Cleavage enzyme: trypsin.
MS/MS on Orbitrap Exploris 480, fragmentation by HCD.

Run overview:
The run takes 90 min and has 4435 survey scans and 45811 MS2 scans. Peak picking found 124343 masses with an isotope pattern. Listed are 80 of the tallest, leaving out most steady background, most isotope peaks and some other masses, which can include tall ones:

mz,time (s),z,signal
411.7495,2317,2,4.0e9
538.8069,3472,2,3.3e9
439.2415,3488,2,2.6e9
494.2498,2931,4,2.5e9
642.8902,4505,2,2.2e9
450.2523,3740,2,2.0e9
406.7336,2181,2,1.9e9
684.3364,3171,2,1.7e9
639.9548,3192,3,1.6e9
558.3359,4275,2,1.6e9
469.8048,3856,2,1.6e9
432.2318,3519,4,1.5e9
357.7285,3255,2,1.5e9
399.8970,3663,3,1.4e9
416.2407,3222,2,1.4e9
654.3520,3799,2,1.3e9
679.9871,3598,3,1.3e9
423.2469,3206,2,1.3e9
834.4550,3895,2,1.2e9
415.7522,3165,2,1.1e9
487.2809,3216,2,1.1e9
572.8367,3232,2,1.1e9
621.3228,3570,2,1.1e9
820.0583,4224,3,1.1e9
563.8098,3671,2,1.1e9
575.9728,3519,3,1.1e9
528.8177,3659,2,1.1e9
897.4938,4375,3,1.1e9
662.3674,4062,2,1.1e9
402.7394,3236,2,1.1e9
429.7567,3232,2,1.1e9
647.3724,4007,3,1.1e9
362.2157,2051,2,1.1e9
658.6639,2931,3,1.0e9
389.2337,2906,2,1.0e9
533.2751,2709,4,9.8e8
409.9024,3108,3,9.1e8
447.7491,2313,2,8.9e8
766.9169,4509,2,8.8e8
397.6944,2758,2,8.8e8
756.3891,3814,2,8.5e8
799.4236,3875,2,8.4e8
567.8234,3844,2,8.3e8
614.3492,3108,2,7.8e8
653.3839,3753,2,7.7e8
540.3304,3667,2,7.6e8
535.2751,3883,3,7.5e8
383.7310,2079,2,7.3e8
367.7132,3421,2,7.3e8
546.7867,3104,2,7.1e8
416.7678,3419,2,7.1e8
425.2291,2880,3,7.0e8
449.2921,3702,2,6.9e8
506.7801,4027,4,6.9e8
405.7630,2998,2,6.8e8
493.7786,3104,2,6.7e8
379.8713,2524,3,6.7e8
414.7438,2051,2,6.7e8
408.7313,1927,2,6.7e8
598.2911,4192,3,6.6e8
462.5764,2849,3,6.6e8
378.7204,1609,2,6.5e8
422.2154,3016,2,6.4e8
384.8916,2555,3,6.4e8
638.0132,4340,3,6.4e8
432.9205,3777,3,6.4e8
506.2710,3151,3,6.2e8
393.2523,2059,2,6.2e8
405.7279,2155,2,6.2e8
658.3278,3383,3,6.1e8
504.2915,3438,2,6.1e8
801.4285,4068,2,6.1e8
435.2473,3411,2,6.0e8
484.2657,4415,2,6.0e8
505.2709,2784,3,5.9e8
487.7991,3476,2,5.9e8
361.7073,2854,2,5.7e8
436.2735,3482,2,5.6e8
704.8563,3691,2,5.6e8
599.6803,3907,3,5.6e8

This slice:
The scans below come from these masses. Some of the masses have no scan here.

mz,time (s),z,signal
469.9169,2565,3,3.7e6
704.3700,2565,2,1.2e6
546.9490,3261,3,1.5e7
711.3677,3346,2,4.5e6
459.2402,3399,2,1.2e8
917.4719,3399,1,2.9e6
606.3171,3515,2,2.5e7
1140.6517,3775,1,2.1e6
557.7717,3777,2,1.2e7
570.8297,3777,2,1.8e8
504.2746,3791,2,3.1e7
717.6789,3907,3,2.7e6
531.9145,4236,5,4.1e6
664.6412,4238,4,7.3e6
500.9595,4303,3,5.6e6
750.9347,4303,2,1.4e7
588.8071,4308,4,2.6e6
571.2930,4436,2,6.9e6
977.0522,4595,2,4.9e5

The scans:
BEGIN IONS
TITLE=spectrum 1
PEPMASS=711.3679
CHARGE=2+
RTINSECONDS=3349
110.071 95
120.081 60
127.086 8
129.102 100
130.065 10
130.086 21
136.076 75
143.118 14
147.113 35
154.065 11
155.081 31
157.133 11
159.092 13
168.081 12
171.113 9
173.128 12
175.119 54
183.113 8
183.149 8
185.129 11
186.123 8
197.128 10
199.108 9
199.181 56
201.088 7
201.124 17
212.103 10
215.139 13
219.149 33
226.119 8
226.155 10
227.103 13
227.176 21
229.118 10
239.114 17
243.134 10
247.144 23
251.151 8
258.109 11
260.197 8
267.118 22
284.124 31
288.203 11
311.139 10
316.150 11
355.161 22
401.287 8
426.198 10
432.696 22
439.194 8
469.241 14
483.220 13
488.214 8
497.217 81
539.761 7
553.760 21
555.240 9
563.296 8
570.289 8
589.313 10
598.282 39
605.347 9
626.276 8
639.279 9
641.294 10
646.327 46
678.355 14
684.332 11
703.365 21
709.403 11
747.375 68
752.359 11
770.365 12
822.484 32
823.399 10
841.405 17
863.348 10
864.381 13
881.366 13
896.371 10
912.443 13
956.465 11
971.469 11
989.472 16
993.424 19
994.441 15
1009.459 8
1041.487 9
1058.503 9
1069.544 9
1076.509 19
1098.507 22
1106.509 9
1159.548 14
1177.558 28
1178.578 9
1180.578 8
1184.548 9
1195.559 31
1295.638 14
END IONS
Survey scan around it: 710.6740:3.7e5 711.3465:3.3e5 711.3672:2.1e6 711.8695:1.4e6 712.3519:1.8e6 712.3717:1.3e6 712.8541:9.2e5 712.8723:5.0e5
Peak assignments:
- 469.241: y_4
- 570.289: y_5 +T
- 770.365: y_7 +EA
- 841.405: y_8 +A
- 912.443: y_9 +A
- 1041.487: y_10 +E
- 1098.507: y_11 +G
- 1195.559: y_12 +P
- 598.282: y_12 2+
- 227.176: b_2 +IL
- 185.129: y_2-H2O
- 752.359: y_7-H2O
- 823.399: y_8-H2O
- 1177.558: y_12-H2O
- 199.181: a_2
- 258.109: int GEA
- 284.124: int PGE
- 355.161: int PGEA
- 426.198: int PGEAA
- 439.194: int EATH
- 555.240: int PGEAAE
- 110.071: Imm-H
Ranked matches:
1. ILPGEAAEATHELA, probability 0.99

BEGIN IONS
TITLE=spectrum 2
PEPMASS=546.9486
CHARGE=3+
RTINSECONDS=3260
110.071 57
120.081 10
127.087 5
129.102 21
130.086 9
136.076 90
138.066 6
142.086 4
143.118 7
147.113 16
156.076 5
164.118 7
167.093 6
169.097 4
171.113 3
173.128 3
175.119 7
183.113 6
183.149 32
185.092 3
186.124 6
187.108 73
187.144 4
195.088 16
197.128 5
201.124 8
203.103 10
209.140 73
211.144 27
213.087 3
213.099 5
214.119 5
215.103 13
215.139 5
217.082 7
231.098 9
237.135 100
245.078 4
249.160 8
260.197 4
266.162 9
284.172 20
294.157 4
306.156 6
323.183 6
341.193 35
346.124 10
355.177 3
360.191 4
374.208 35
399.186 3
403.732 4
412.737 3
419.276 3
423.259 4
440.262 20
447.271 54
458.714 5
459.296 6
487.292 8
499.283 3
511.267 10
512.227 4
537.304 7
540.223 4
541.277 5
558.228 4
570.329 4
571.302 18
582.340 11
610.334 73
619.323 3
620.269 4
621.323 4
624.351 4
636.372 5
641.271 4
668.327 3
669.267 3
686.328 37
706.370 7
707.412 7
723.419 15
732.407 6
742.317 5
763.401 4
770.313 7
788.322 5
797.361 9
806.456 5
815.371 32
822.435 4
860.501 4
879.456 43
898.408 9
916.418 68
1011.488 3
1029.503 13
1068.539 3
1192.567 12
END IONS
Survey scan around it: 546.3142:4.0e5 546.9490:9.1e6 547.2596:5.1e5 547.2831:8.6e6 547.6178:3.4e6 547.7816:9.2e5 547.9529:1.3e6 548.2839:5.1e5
Peak assignments:
- 147.113: y_1 +K
- 284.172: y_2 +H
- 341.193: y_3 +G
- 440.262: y_4 +V
- 571.302: y_5 +M
- 686.328: y_6 +D
- 815.371: y_7 +E
- 916.418: y_8 +T
- 458.714: y_8 2+
- 1029.503: y_9 +I
- 1192.567: y_10 +Y
- 237.135: b_2 +HV
- 447.271: b_4 +PI
- 610.334: b_5 +Y
- 723.419: b_6 +I
- 412.737: b_7 2+ +T
- 1068.539: b_9 +ED
- 129.102: y_1-H2O
- 130.086: y_1-NH3
- 266.162: y_2-H2O
- 323.183: y_3-H2O
- 797.361: y_7-H2O
- 399.186: y_7-H2O 2+
- 898.408: y_8-H2O
- 1011.488: y_9-H2O
- 806.456: b_7-H2O
- 403.732: b_7-H2O 2+
- 209.140: a_2
- 419.276: a_4
- 582.340: a_5
- 541.277: precursor-NH3 3+
- 167.093: int GH-CO
- 183.149: int PI-CO
- 187.144: int IT-CO
- 195.088: int GH
- 197.128: int VP
- 203.103: int TE-CO
- 211.144: int PI
- 213.087: int TE-H2O
- 215.139: int IT
- 217.082: int ED-CO
- 231.098: int TE
- 245.078: int ED
- 294.157: int VGH
- 346.124: int TED
- 374.208: int PIY
- 487.292: int PIYI
- 110.071: Imm-H
- 136.076: Imm-Y
Ranked matches:
1. HVPIYITEDMVGHK, probability 0.99

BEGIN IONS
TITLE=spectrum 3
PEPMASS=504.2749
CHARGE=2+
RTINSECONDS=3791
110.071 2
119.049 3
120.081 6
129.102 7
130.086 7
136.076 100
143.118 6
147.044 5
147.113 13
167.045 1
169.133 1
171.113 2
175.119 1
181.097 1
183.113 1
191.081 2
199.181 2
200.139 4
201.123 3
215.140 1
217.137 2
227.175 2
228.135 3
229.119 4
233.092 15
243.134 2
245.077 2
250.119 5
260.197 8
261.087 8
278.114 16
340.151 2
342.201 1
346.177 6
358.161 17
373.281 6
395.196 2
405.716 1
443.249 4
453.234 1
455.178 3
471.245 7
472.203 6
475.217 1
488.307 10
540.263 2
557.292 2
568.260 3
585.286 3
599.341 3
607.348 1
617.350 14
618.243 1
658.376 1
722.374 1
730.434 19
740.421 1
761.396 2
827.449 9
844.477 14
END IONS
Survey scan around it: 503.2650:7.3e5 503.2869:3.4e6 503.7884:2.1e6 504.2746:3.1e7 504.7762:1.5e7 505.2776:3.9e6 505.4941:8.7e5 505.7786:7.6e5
Peak assignments:
- 147.113: y_1 +K
- 260.197: y_2 +I
- 373.281: y_3 +L
- 488.307: y_4 +D
- 617.350: y_5 +E
- 730.434: y_6 +I
- 844.477: y_7 +N
- 278.114: b_2 +YN
- 129.102: y_1-H2O
- 130.086: y_1-NH3
- 599.341: y_5-H2O
- 827.449: y_7-NH3
- 261.087: b_2-NH3
- 618.243: b_5-NH3
- 250.119: a_2
- 199.181: int LI-CO
- 200.139: int NI-CO
- 201.123: int DL-CO
- 215.140: int IE-CO
- 227.175: int LI
- 228.135: int NI
- 229.119: int DL
- 243.134: int IE
- 245.077: int ED
- 340.151: int IED-H2O
- 342.201: int DLI
- 358.161: int IED
- 471.245: int IEDL
- 472.203: int NIED
- 136.076: Imm-Y
Ranked matches:
1. YNIEDLIK, probability 0.99

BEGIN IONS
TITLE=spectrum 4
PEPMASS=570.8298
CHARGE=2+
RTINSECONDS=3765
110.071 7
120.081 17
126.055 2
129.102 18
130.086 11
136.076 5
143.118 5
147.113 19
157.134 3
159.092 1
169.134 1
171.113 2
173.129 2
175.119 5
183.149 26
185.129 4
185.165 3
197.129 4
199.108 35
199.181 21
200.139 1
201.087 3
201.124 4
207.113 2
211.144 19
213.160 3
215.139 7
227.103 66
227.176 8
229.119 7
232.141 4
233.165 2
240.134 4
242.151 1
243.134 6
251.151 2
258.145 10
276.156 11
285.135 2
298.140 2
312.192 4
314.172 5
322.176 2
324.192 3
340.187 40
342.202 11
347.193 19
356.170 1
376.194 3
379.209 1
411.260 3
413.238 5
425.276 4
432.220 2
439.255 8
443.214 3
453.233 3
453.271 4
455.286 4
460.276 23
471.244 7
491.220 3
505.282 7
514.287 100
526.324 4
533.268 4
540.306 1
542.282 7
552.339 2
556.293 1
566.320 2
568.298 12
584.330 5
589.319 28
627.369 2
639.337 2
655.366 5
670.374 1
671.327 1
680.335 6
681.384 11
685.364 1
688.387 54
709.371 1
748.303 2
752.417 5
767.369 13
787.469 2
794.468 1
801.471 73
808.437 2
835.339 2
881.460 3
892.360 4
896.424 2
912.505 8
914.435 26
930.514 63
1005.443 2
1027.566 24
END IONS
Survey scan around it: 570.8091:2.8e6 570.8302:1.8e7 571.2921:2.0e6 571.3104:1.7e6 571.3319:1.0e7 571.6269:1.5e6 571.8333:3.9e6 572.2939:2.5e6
Peak assignments:
- 147.113: y_1 +K
- 276.156: y_2 +E
- 347.193: y_3 +A
- 460.276: y_4 +L
- 589.319: y_5 +E
- 688.387: y_6 +V
- 801.471: y_7 +I
- 930.514: y_8 +E
- 1027.566: y_9 +P
- 514.287: y_9 2+
- 211.144: b_2 +LP
- 340.187: b_3 +E
- 453.271: b_4 +I
- 552.339: b_5 +V
- 681.384: b_6 +E
- 794.468: b_7 +L
- 129.102: y_1-H2O
- 130.086: y_1-NH3
- 258.145: y_2-H2O
- 670.374: y_6-H2O
- 912.505: y_8-H2O
- 505.282: y_9-H2O 2+
- 322.176: b_3-H2O
- 183.149: a_2
- 312.192: a_3
- 425.276: a_4
- 157.134: int LA-CO
- 185.129: int LA
- 185.165: int IV-CO
- 199.108: int PE-CO
- 201.087: int AE
- 201.124: int VE-CO
- 213.160: int IV
- 215.139: int EI-CO
- 227.103: int PE
- 229.119: int VE
- 243.134: int EI
- 314.172: int ELA
- 324.192: int EIV-H2O
- 342.202: int EIV
- 413.238: int VELA
- 439.255: int PEIV
- 443.214: int ELAE
- 455.286: int IVEL
- 471.244: int EIVE
- 568.298: int PEIVE
Ranked matches:
1. LPEIVELAEK, probability 0.99

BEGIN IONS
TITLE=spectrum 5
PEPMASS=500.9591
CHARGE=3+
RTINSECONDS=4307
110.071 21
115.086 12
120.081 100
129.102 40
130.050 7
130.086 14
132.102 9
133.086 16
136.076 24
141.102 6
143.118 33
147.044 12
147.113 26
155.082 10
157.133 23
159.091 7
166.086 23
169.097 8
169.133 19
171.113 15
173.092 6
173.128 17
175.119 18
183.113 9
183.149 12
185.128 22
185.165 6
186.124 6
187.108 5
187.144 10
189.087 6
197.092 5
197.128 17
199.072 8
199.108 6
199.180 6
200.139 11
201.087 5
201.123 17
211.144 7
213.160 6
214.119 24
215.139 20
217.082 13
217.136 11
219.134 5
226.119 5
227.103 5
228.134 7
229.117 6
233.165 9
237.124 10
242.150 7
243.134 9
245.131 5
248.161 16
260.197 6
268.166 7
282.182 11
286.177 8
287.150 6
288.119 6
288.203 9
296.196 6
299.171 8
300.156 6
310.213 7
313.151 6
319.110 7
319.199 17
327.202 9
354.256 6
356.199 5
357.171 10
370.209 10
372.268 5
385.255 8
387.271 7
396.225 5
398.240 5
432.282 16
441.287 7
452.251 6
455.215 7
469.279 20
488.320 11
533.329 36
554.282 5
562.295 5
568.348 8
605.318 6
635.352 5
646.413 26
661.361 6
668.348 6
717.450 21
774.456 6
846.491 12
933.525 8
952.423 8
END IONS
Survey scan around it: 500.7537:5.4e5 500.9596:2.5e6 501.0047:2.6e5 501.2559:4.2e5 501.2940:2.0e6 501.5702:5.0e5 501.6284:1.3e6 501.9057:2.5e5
Peak assignments:
- 147.113: y_1 +K
- 248.161: y_2 +T
- 319.199: y_3 +A
- 432.282: y_4 +L
- 533.329: y_5 +T
- 646.413: y_6 +L
- 717.450: y_7 +A
- 846.491: y_8 +E
- 933.525: y_9 +S
- 214.119: b_2 +VN
- 327.202: b_3 +I
- 398.240: b_4 +A
- 469.279: b_5 +A
- 568.348: b_6 +V
- 129.102: y_1-H2O
- 130.086: y_1-NH3
- 197.092: b_2-NH3
- 452.251: b_5-NH3
- 186.124: a_2
- 242.150: int AAV
- 268.166: int ALT-H2O
- 286.177: int ALT
- 288.119: int SEA
- 299.171: int NIA
- 370.209: int NIAA
Ranked matches:
1. VNIAAVSEALTLATK, probability 0.99

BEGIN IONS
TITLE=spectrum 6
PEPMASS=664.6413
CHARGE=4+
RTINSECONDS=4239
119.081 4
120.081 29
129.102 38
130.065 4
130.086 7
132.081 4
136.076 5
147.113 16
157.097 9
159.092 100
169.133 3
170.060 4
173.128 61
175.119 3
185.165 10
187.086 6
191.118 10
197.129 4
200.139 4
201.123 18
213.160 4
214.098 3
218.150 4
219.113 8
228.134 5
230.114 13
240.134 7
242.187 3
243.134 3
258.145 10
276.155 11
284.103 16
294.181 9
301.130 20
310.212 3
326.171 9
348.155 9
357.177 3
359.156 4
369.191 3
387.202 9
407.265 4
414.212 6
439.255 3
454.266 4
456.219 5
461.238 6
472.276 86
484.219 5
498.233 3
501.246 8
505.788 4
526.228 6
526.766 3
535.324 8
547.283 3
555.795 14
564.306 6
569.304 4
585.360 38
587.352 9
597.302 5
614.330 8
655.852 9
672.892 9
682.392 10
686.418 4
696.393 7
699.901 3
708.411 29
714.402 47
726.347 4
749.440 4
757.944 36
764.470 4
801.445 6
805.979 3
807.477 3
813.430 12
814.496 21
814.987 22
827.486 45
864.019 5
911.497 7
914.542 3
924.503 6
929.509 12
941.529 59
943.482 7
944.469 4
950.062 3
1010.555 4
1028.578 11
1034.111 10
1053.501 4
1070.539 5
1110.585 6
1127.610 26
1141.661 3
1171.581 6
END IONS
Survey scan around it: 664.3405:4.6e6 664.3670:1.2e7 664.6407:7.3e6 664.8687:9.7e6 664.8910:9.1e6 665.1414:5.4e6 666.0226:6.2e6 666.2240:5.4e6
Peak assignments:
- 147.113: y_1 +K
- 218.150: y_2 +A
- 672.892: y_13 2+
- 708.411: y_14 2+ +A
- 757.944: y_15 2+ +V
- 864.019: y_17 2+ +VI
- 914.542: y_18 2+ +T
- 950.062: y_19 2+ +A
- 1034.111: y_21 2+ +PA
- 219.113: b_2 +FA
- 348.155: b_3 +E
- 461.238: b_4 +L
- 929.509: b_9
- 1028.578: b_10 +V
- 1141.661: b_11 +I
- 129.102: y_1-H2O
- 130.086: y_1-NH3
- 200.139: y_2-H2O
- 201.123: y_2-NH3
- 699.901: y_14-NH3 2+
- 805.979: y_16-NH3 2+
- 911.497: b_9-H2O
- 505.788: b_10-H2O 2+
- 191.118: a_2
- 228.134: int GVA
- 240.134: int PAA
- 120.081: Imm-F
Ranked matches:
1. FAELKPAATVIVATVRALKMNGGVAK, probability 0.99
Apparently also in the isolation window: SLWNLELPVEK, charge 2, m/z 664.37; its peaks: y_2 276.155, b_3 387.202, y_4 472.276, b_4 501.246, y_5 585.360, b_5 614.330, y_6 714.402, y_7 827.486, y_8 941.529, y_9 1127.610

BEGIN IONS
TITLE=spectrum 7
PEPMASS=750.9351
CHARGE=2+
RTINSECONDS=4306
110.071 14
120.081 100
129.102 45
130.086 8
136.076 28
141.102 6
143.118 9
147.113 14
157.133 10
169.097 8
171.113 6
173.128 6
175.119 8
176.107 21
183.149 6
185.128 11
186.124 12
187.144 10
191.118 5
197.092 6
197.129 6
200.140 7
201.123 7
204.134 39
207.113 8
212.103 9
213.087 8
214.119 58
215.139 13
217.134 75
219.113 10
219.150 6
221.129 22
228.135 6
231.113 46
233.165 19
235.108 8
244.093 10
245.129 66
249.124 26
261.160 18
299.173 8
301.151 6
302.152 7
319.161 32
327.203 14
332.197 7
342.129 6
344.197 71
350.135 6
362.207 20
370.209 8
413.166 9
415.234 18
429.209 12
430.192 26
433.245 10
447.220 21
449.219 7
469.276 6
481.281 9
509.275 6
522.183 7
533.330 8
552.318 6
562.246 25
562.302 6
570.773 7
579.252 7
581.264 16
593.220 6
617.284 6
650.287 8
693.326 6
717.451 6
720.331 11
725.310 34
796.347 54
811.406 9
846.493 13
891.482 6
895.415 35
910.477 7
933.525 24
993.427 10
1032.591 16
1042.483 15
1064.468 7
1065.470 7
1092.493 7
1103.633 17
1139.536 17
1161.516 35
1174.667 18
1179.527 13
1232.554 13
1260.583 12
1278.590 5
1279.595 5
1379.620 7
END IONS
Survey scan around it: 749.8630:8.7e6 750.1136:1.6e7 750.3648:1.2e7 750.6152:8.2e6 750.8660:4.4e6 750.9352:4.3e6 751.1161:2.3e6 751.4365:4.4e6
The same neutral mass as scan 5, at another charge and at about the same time. Recurring here: that scan's b_2, b_3, b_5, y_1, y_5, y_7, y_8 and y_9.
Peak assignments:
- 147.113: y_1 +K
- 533.330: y_5
- 717.451: y_7 +AL
- 846.493: y_8 +E
- 933.525: y_9 +S
- 1032.591: y_10 +V
- 1103.633: y_11 +A
- 552.318: y_11 2+
- 1174.667: y_12 +A
- 214.119: b_2 +VN
- 327.203: b_3 +I
- 469.276: b_5 +AA
- 129.102: y_1-H2O
- 130.086: y_1-NH3
- 415.234: y_8-NH3 2+
- 197.092: b_2-NH3
- 186.124: a_2
Ranked matches:
1. VNIAAVSEALTLATK, probability 0.99

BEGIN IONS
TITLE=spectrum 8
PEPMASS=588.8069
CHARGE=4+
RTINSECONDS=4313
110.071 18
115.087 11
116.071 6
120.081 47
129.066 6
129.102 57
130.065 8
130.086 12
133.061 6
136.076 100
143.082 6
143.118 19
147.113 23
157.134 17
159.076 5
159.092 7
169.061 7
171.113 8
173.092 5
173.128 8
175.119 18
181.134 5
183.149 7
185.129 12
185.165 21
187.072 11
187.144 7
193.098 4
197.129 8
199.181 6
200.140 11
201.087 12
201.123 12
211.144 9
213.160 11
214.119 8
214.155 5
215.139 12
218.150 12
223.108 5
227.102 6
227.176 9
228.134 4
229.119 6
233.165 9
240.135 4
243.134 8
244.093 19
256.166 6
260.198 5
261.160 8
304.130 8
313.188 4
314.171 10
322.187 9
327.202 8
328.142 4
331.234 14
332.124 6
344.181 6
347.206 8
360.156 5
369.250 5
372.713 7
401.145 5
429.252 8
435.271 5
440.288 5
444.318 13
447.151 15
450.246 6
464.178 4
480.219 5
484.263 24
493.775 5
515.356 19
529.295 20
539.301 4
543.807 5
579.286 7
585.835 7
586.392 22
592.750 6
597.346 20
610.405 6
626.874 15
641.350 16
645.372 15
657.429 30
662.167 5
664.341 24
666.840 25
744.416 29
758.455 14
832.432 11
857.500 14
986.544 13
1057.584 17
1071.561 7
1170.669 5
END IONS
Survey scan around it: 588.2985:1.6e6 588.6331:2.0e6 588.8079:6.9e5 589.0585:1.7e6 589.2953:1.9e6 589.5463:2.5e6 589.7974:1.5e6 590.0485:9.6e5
Peak assignments:
- 147.113: y_1 +K
- 260.198: y_2 +L
- 645.372: y_5 +AQW
- 758.455: y_6 +L
- 228.134: b_2 +LN
- 543.807: b_11 2+
- 666.840: b_13 2+ +MD
- 129.102: y_1-H2O
- 130.086: y_1-NH3
- 429.252: y_3-NH3
- 322.187: b_6-H2O 2+
- 200.140: a_2
- 110.071: Imm-H
- 159.092: Imm-W
Ranked matches:
1. LNAHKPAPLSGMDMMLAQWLK, probability 0.90
Apparently also in the isolation window: EGYDQIAELFLHTAR, charge 3, m/z 588.30; its peaks: y_1 175.119, b_2 187.072, y_3 347.206, y_4 484.263, y_5 597.346, y_6 744.416, y_7 857.500, y_8 986.544, y_9 1057.584, y_10 1170.669

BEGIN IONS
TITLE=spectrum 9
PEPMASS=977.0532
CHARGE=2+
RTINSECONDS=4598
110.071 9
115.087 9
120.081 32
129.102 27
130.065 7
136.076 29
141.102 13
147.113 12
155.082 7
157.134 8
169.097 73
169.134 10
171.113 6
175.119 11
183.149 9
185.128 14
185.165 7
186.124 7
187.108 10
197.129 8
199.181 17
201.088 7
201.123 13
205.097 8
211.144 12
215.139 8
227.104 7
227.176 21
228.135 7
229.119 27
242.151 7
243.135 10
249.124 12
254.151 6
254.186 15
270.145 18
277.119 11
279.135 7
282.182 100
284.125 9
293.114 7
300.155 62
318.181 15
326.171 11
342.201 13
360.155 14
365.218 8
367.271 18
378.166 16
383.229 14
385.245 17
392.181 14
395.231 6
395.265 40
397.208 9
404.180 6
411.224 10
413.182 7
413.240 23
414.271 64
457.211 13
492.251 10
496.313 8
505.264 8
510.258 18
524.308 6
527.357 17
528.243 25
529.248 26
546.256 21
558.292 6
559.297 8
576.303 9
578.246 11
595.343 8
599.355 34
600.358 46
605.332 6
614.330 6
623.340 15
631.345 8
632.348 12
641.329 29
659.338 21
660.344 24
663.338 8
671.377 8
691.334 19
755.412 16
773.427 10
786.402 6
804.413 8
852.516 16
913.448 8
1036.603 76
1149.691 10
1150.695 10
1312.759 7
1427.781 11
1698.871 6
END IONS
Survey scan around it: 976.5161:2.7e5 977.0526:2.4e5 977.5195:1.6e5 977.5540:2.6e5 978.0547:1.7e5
Peak assignments:
- 147.113: y_1 +K
- 414.271: y_4 +PAV
- 527.357: y_5 +I
- 852.516: y_8 +PLD
- 1036.603: y_10 +PS
- 1149.691: y_11 +L
- 1312.759: y_12 +Y
- 1427.781: y_13 +D
- 229.119: b_2 +LD
- 300.155: b_3 +A
- 413.240: b_4 +I
- 804.413: b_7 +IDY
- 129.102: y_1-H2O
- 395.231: b_4-H2O
- 623.340: b_6-H2O
- 786.402: b_7-H2O
- 201.123: a_2
- 385.245: a_4
- 282.182: int IPA
- 326.171: int PLD
- 342.201: int IID
- 392.181: int IDY
- 397.208: int DIPA
- 505.264: int IIDY
- 510.258: int PSPLD
- 136.076: Imm-Y
- 1150.695: y_11 13C
Ranked matches:
1. LDAIIDYLPSPLDIPAVK, probability 0.99

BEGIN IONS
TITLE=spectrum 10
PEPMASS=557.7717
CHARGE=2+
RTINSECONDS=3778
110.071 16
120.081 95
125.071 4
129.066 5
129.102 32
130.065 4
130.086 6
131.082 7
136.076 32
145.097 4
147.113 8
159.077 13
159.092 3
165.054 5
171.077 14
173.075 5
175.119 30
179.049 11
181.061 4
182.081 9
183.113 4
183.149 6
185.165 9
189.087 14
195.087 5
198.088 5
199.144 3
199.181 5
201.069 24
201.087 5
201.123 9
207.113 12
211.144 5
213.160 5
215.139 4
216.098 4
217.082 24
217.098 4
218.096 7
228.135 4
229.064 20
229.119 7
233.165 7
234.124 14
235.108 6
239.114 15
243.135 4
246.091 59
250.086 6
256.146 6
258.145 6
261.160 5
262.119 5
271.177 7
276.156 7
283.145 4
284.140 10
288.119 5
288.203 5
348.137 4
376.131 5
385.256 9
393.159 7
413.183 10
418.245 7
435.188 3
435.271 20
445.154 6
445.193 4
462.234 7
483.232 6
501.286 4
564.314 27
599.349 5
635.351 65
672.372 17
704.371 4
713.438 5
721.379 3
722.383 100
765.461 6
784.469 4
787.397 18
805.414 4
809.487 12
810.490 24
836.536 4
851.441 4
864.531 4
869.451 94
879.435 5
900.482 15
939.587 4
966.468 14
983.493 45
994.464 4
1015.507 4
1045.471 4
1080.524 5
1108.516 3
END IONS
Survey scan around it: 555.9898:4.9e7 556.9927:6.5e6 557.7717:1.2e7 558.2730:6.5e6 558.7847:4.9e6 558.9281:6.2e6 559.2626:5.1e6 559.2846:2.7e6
Peak assignments:
- 175.119: y_1 +R
- 288.203: y_2 +L
- 435.271: y_3 +F
- 564.314: y_4 +E
- 635.351: y_5 +A
- 722.383: y_6 +S
- 869.451: y_7 +F
- 983.493: y_8 +N
- 246.091: b_2 +MN
- 393.159: b_3 +F
- 271.177: y_2-NH3
- 418.245: y_3-NH3
- 704.371: y_6-H2O
- 851.441: y_7-H2O
- 966.468: y_8-NH3
- 229.064: b_2-NH3
- 376.131: b_3-NH3
- 218.096: a_2
- 131.082: int SA-CO
- 159.077: int SA
- 201.087: int AE
- 207.113: int FS-CO
- 217.098: int FS-H2O
- 233.165: int FL-CO
- 234.124: int NF-CO
- 235.108: int FS
- 261.160: int FL
- 262.119: int NF
- 288.119: int SAE
- 435.188: int FSAE
- 120.081: Imm-F
Ranked matches:
1. MNFSAEFLR, probability 0.99

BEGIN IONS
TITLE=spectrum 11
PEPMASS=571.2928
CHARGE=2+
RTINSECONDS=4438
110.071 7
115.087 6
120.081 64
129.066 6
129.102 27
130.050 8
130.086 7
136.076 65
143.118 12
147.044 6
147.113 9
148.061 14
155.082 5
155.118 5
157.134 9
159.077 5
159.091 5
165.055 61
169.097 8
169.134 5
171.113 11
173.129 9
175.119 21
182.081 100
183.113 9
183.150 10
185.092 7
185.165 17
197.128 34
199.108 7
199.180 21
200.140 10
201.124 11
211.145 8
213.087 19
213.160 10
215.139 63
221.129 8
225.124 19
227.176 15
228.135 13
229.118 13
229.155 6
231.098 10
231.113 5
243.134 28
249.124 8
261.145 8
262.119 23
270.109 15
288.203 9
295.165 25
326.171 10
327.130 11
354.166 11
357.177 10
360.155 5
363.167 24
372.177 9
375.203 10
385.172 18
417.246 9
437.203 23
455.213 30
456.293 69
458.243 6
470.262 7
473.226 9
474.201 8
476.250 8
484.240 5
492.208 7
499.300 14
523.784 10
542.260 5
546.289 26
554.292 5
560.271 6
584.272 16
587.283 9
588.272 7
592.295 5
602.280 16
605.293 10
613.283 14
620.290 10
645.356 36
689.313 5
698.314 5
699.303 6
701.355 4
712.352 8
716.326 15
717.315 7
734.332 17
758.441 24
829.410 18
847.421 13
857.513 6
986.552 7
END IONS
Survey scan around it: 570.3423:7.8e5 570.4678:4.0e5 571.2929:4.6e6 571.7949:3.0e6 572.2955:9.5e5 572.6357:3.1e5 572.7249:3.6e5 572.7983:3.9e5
Peak assignments:
- 182.081: y_1 +Y
- 295.165: y_2 +L
- 243.134: b_2 +EL
- 372.177: b_3 +E
- 473.226: b_4 +T
- 620.290: b_5 +F
- 734.332: b_6 +N
- 847.421: b_7 +I
- 225.124: b_2-H2O
- 354.166: b_3-H2O
- 455.213: b_4-H2O
- 602.280: b_5-H2O
- 716.326: b_6-H2O
- 717.315: b_6-NH3
- 829.410: b_7-H2O
- 215.139: a_2
- 592.295: a_5
- 363.167: int TFN
- 375.203: int FNI
- 476.250: int TFNI
- 492.208: int ETFN
- 120.081: Imm-F
- 136.076: Imm-Y
Ranked matches:
1. ELETFNILY, probability 0.99

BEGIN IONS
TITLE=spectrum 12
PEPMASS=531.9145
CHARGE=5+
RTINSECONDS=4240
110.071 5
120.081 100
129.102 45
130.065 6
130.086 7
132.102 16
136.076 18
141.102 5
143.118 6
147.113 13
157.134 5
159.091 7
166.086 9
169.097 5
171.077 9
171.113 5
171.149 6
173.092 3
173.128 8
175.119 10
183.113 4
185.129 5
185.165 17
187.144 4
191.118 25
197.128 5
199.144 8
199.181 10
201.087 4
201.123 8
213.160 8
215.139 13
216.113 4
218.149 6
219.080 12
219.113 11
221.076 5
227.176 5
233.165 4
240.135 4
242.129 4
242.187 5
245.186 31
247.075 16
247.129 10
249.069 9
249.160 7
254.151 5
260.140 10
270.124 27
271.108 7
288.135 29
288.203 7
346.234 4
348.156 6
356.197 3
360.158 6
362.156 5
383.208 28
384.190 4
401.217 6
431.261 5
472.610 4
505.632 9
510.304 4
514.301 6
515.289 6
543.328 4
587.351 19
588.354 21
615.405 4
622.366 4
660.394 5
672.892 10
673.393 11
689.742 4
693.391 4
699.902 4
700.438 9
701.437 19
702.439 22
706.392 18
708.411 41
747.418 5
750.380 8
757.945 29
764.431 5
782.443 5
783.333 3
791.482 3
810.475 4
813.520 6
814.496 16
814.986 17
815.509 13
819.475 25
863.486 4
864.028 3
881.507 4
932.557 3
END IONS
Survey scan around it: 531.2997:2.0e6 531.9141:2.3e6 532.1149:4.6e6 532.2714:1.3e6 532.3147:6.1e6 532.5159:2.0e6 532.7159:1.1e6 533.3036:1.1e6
The same neutral mass as scan 6, at another charge and at about the same time. Shared peaks include scan 6's b_2, b_3, y_1, y_2, y_13 2+, y_14 2+, y_15 2+ and y_17 2+.
Peak assignments:
- 147.113: y_1 +K
- 218.149: y_2 +A
- 431.261: y_5 +GGV
- 622.366: y_12 2+
- 672.892: y_13 2+ +T
- 708.411: y_14 2+ +A
- 472.610: y_14 3+
- 757.945: y_15 2+ +V
- 505.632: y_15 3+
- 543.328: y_16 3+ +I
- 864.028: y_17 2+ +V
- 689.742: y_21 3+
- 219.113: b_2 +FA
- 348.156: b_3 +E
- 129.102: y_1-H2O
- 130.086: y_1-NH3
- 201.123: y_2-NH3
- 699.902: y_14-NH3 2+
- 191.118: a_2
- 240.135: int PAA
- 120.081: Imm-F
- 673.393: y_13 2+ 13C
Ranked matches:
1. FAELKPAATVIVATVRALKMNGGVAK, probability 0.90

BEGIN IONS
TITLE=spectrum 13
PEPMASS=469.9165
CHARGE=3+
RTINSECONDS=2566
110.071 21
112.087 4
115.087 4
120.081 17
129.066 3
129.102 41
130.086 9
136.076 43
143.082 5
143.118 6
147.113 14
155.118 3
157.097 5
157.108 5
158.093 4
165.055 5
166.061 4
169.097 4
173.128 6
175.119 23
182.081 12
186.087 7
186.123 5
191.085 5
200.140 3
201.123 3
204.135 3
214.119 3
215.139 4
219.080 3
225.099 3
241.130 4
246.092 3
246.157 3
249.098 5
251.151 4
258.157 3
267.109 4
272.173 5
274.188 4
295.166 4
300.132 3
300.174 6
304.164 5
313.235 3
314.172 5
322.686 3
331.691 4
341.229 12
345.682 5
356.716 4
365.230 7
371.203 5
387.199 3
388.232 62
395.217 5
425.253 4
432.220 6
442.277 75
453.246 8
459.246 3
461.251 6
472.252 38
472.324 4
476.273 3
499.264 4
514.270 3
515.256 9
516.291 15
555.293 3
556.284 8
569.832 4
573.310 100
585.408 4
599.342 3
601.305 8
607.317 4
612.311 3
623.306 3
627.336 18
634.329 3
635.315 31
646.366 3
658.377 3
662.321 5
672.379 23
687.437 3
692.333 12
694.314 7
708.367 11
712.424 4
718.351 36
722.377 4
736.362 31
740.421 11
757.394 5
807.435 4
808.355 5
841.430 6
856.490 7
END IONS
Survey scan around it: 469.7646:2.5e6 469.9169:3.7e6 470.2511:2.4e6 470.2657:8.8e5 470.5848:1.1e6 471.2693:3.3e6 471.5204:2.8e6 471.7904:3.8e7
Peak assignments:
- 175.119: y_1 +R
- 274.188: y_2 +V
- 388.232: y_3 +N
- 516.291: y_4 +Q
- 573.310: y_5 +G
- 672.379: y_6 +V
- 258.157: b_2 +TR
- 472.252: b_4 +VD
- 635.315: b_5 +Y
- 736.362: b_6 +T
- 157.108: y_1-H2O
- 158.093: y_1-NH3
- 371.203: y_3-NH3
- 499.264: y_4-NH3
- 556.284: y_5-NH3
- 241.130: b_2-NH3
- 718.351: b_6-H2O
- 607.317: a_5
- 708.367: a_6
- 129.102: int VG-CO
- 157.097: int VG
- 173.128: int TV-CO
- 186.087: int GQ
- 186.123: int NV-CO
- 201.123: int TV
- 214.119: int NV
- 300.132: int GQN
- 112.087: Imm-R-NH3
- 136.076: Imm-Y
Ranked matches:
1. TRVDYTVGQNVR, probability 0.99

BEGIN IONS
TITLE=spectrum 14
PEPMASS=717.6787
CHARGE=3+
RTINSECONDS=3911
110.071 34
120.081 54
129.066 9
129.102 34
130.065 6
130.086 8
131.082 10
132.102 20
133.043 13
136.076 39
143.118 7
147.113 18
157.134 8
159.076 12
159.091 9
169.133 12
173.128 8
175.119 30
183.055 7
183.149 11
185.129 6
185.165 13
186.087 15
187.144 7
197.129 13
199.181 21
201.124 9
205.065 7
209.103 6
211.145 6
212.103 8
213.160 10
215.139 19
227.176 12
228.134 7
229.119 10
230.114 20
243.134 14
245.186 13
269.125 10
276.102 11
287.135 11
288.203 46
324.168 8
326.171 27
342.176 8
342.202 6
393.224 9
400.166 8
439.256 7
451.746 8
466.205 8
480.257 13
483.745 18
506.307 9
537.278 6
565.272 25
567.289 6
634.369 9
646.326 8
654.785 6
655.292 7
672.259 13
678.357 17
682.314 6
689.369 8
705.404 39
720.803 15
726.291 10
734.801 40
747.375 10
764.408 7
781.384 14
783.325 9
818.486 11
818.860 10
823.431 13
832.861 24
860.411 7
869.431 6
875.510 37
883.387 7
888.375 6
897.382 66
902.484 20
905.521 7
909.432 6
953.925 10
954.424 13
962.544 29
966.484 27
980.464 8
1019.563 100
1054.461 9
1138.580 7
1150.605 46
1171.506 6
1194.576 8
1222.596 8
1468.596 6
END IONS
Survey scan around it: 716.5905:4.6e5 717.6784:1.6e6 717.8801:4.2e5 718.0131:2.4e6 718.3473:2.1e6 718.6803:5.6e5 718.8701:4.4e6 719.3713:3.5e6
Peak assignments:
- 132.102: y_1 +I
- 245.186: y_2 +I
- 159.076: b_2 +SA
- 230.114: b_3 +A
- 480.257: b_5 +IH
- 567.289: b_6 +S
- 682.314: b_7 +D
- 781.384: b_8 +V
- 1171.506: b_12
- 654.785: b_13 2+ +H
- 1468.596: b_14 +C[Carbamidomethyl]
- 734.801: b_14 2+
- 783.325: b_15 2+ +P
- 832.861: b_16 2+ +V
- 897.382: b_17 2+ +E
- 953.925: b_18 2+ +L
- 227.176: y_2-H2O
- 212.103: b_3-H2O
- 888.375: b_17-H2O 2+
- 131.082: a_2
- 276.102: int MGS
- 326.171: int PVE
- 342.202: int VEL
- 393.224: int AAIH
- 439.256: int PVEL
- 110.071: Imm-H
- 133.043: Imm-C(cam)
- 655.292: b_13 2+ 13C
- 954.424: b_18 2+ 13C
Ranked matches:
1. SAAIHSDVMGSDHC[Carbamidomethyl]PVELII, probability 0.99

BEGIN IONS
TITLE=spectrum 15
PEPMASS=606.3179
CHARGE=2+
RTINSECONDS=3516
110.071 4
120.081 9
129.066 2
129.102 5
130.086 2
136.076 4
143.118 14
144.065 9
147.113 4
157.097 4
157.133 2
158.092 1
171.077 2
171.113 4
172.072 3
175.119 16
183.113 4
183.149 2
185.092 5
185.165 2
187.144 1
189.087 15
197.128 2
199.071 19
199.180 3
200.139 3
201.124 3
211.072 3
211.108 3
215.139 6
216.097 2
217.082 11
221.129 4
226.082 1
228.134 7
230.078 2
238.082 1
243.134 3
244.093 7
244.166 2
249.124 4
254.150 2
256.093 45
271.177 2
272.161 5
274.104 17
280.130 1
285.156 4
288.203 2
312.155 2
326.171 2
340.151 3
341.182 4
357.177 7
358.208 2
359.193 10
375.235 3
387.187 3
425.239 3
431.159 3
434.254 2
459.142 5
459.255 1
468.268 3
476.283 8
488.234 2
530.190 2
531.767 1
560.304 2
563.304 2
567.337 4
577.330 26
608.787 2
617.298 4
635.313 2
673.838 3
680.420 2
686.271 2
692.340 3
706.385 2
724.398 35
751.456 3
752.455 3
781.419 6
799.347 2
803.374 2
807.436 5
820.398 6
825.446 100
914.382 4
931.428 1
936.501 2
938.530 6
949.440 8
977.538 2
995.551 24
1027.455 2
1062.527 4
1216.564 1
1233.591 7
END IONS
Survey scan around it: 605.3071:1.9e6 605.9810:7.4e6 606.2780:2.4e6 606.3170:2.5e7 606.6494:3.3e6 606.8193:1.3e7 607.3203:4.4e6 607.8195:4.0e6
Peak assignments:
- 175.119: y_1 +R
- 288.203: y_2 +I
- 375.235: y_3 +S
- 476.283: y_4 +T
- 577.330: y_5 +T
- 724.398: y_6 +F
- 825.446: y_7 +T
- 938.530: y_8 +I
- 995.551: y_9 +G
- 217.082: b_2 +DT
- 274.104: b_3 +G
- 387.187: b_4 +I
- 488.234: b_5 +T
- 158.092: y_1-NH3
- 271.177: y_2-NH3
- 358.208: y_3-NH3
- 459.255: y_4-NH3
- 560.304: y_5-NH3
- 706.385: y_6-H2O
- 807.436: y_7-H2O
- 977.538: y_9-H2O
- 199.071: b_2-H2O
- 256.093: b_3-H2O
- 617.298: b_6-H2O
- 189.087: a_2
- 359.193: a_4
- 143.118: int GI-CO
- 171.113: int GI
- 183.113: int SI-H2O
- 187.144: int IT-CO
- 197.128: int IT-H2O
- 201.124: int SI
- 215.139: int IT
- 221.129: int TF-CO
- 249.124: int TF
- 254.150: int TGI-H2O
- 272.161: int TGI
- 120.081: Imm-F
Ranked matches:
1. DTGITFTTSIR, probability 0.99

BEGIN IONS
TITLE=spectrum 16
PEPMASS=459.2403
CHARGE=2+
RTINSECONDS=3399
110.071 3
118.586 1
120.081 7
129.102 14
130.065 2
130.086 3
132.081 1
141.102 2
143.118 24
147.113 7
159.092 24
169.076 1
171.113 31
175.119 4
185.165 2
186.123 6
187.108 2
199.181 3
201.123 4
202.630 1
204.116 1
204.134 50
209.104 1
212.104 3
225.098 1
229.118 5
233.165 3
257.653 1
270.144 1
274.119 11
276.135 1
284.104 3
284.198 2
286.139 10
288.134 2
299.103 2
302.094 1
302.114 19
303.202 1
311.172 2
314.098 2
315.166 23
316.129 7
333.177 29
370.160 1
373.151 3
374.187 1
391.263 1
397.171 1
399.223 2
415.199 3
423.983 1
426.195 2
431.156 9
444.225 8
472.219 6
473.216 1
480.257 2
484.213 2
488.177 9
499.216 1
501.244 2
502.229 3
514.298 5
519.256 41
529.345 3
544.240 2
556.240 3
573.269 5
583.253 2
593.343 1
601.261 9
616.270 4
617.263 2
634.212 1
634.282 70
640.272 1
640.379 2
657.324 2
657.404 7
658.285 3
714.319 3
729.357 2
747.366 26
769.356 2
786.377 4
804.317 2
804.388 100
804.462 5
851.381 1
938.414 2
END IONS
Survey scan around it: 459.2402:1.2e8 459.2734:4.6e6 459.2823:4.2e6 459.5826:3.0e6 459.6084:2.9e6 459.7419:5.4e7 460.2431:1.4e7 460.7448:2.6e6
Peak assignments:
- 147.113: y_1 +K
- 204.134: y_2 +G
- 333.177: y_3 +E
- 519.256: y_4 +W
- 634.282: y_5 +D
- 747.366: y_6 +I
- 374.187: y_6 2+
- 804.388: y_7 +G
- 171.113: b_2 +LG
- 284.198: b_3 +I
- 399.223: b_4 +D
- 129.102: y_1-H2O
- 130.086: y_1-NH3
- 186.123: y_2-H2O
- 187.108: y_2-NH3
- 315.166: y_3-H2O
- 501.244: y_4-H2O
- 502.229: y_4-NH3
- 616.270: y_5-H2O
- 617.263: y_5-NH3
- 729.357: y_6-H2O
- 786.377: y_7-H2O
- 143.118: a_2
- 201.123: int ID-CO
- 229.118: int ID
- 274.119: int DW-CO
- 286.139: int GID
- 288.134: int WE-CO
- 302.114: int DW
- 316.129: int WE
- 373.151: int WEG
- 415.199: int IDW
- 431.156: int DWE
- 472.219: int GIDW
- 488.177: int DWEG
- 544.240: int IDWE
- 159.092: Imm-W
Ranked matches:
1. LGIDWEGK, probability 0.99
Apparently also in the isolation window: TLHAGIVGLPNVGK, charge 3, m/z 459.27; its peaks: y_3 303.202, b_5 480.257, y_5 514.298, b_6 593.343

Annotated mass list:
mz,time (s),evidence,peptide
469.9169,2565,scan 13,TRVDYTVGQNVR
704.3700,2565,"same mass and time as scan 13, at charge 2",TRVDYTVGQNVR
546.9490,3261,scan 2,HVPIYITEDMVGHK
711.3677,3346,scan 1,ILPGEAAEATHELA
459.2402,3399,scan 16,LGIDWEGK
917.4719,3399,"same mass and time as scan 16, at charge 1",LGIDWEGK
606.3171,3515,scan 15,DTGITFTTSIR
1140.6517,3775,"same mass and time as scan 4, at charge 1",LPEIVELAEK
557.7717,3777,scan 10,MNFSAEFLR
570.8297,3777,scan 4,LPEIVELAEK
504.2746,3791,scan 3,YNIEDLIK
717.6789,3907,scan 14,SAAIHSDVMGSDHC[Carbamidomethyl]PVELII
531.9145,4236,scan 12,FAELKPAATVIVATVRALKMNGGVAK
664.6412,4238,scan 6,FAELKPAATVIVATVRALKMNGGVAK
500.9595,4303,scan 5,VNIAAVSEALTLATK
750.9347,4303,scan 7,VNIAAVSEALTLATK
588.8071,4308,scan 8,LNAHKPAPLSGMDMMLAQWLK
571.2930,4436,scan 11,ELETFNILY
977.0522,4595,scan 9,LDAIIDYLPSPLDIPAVK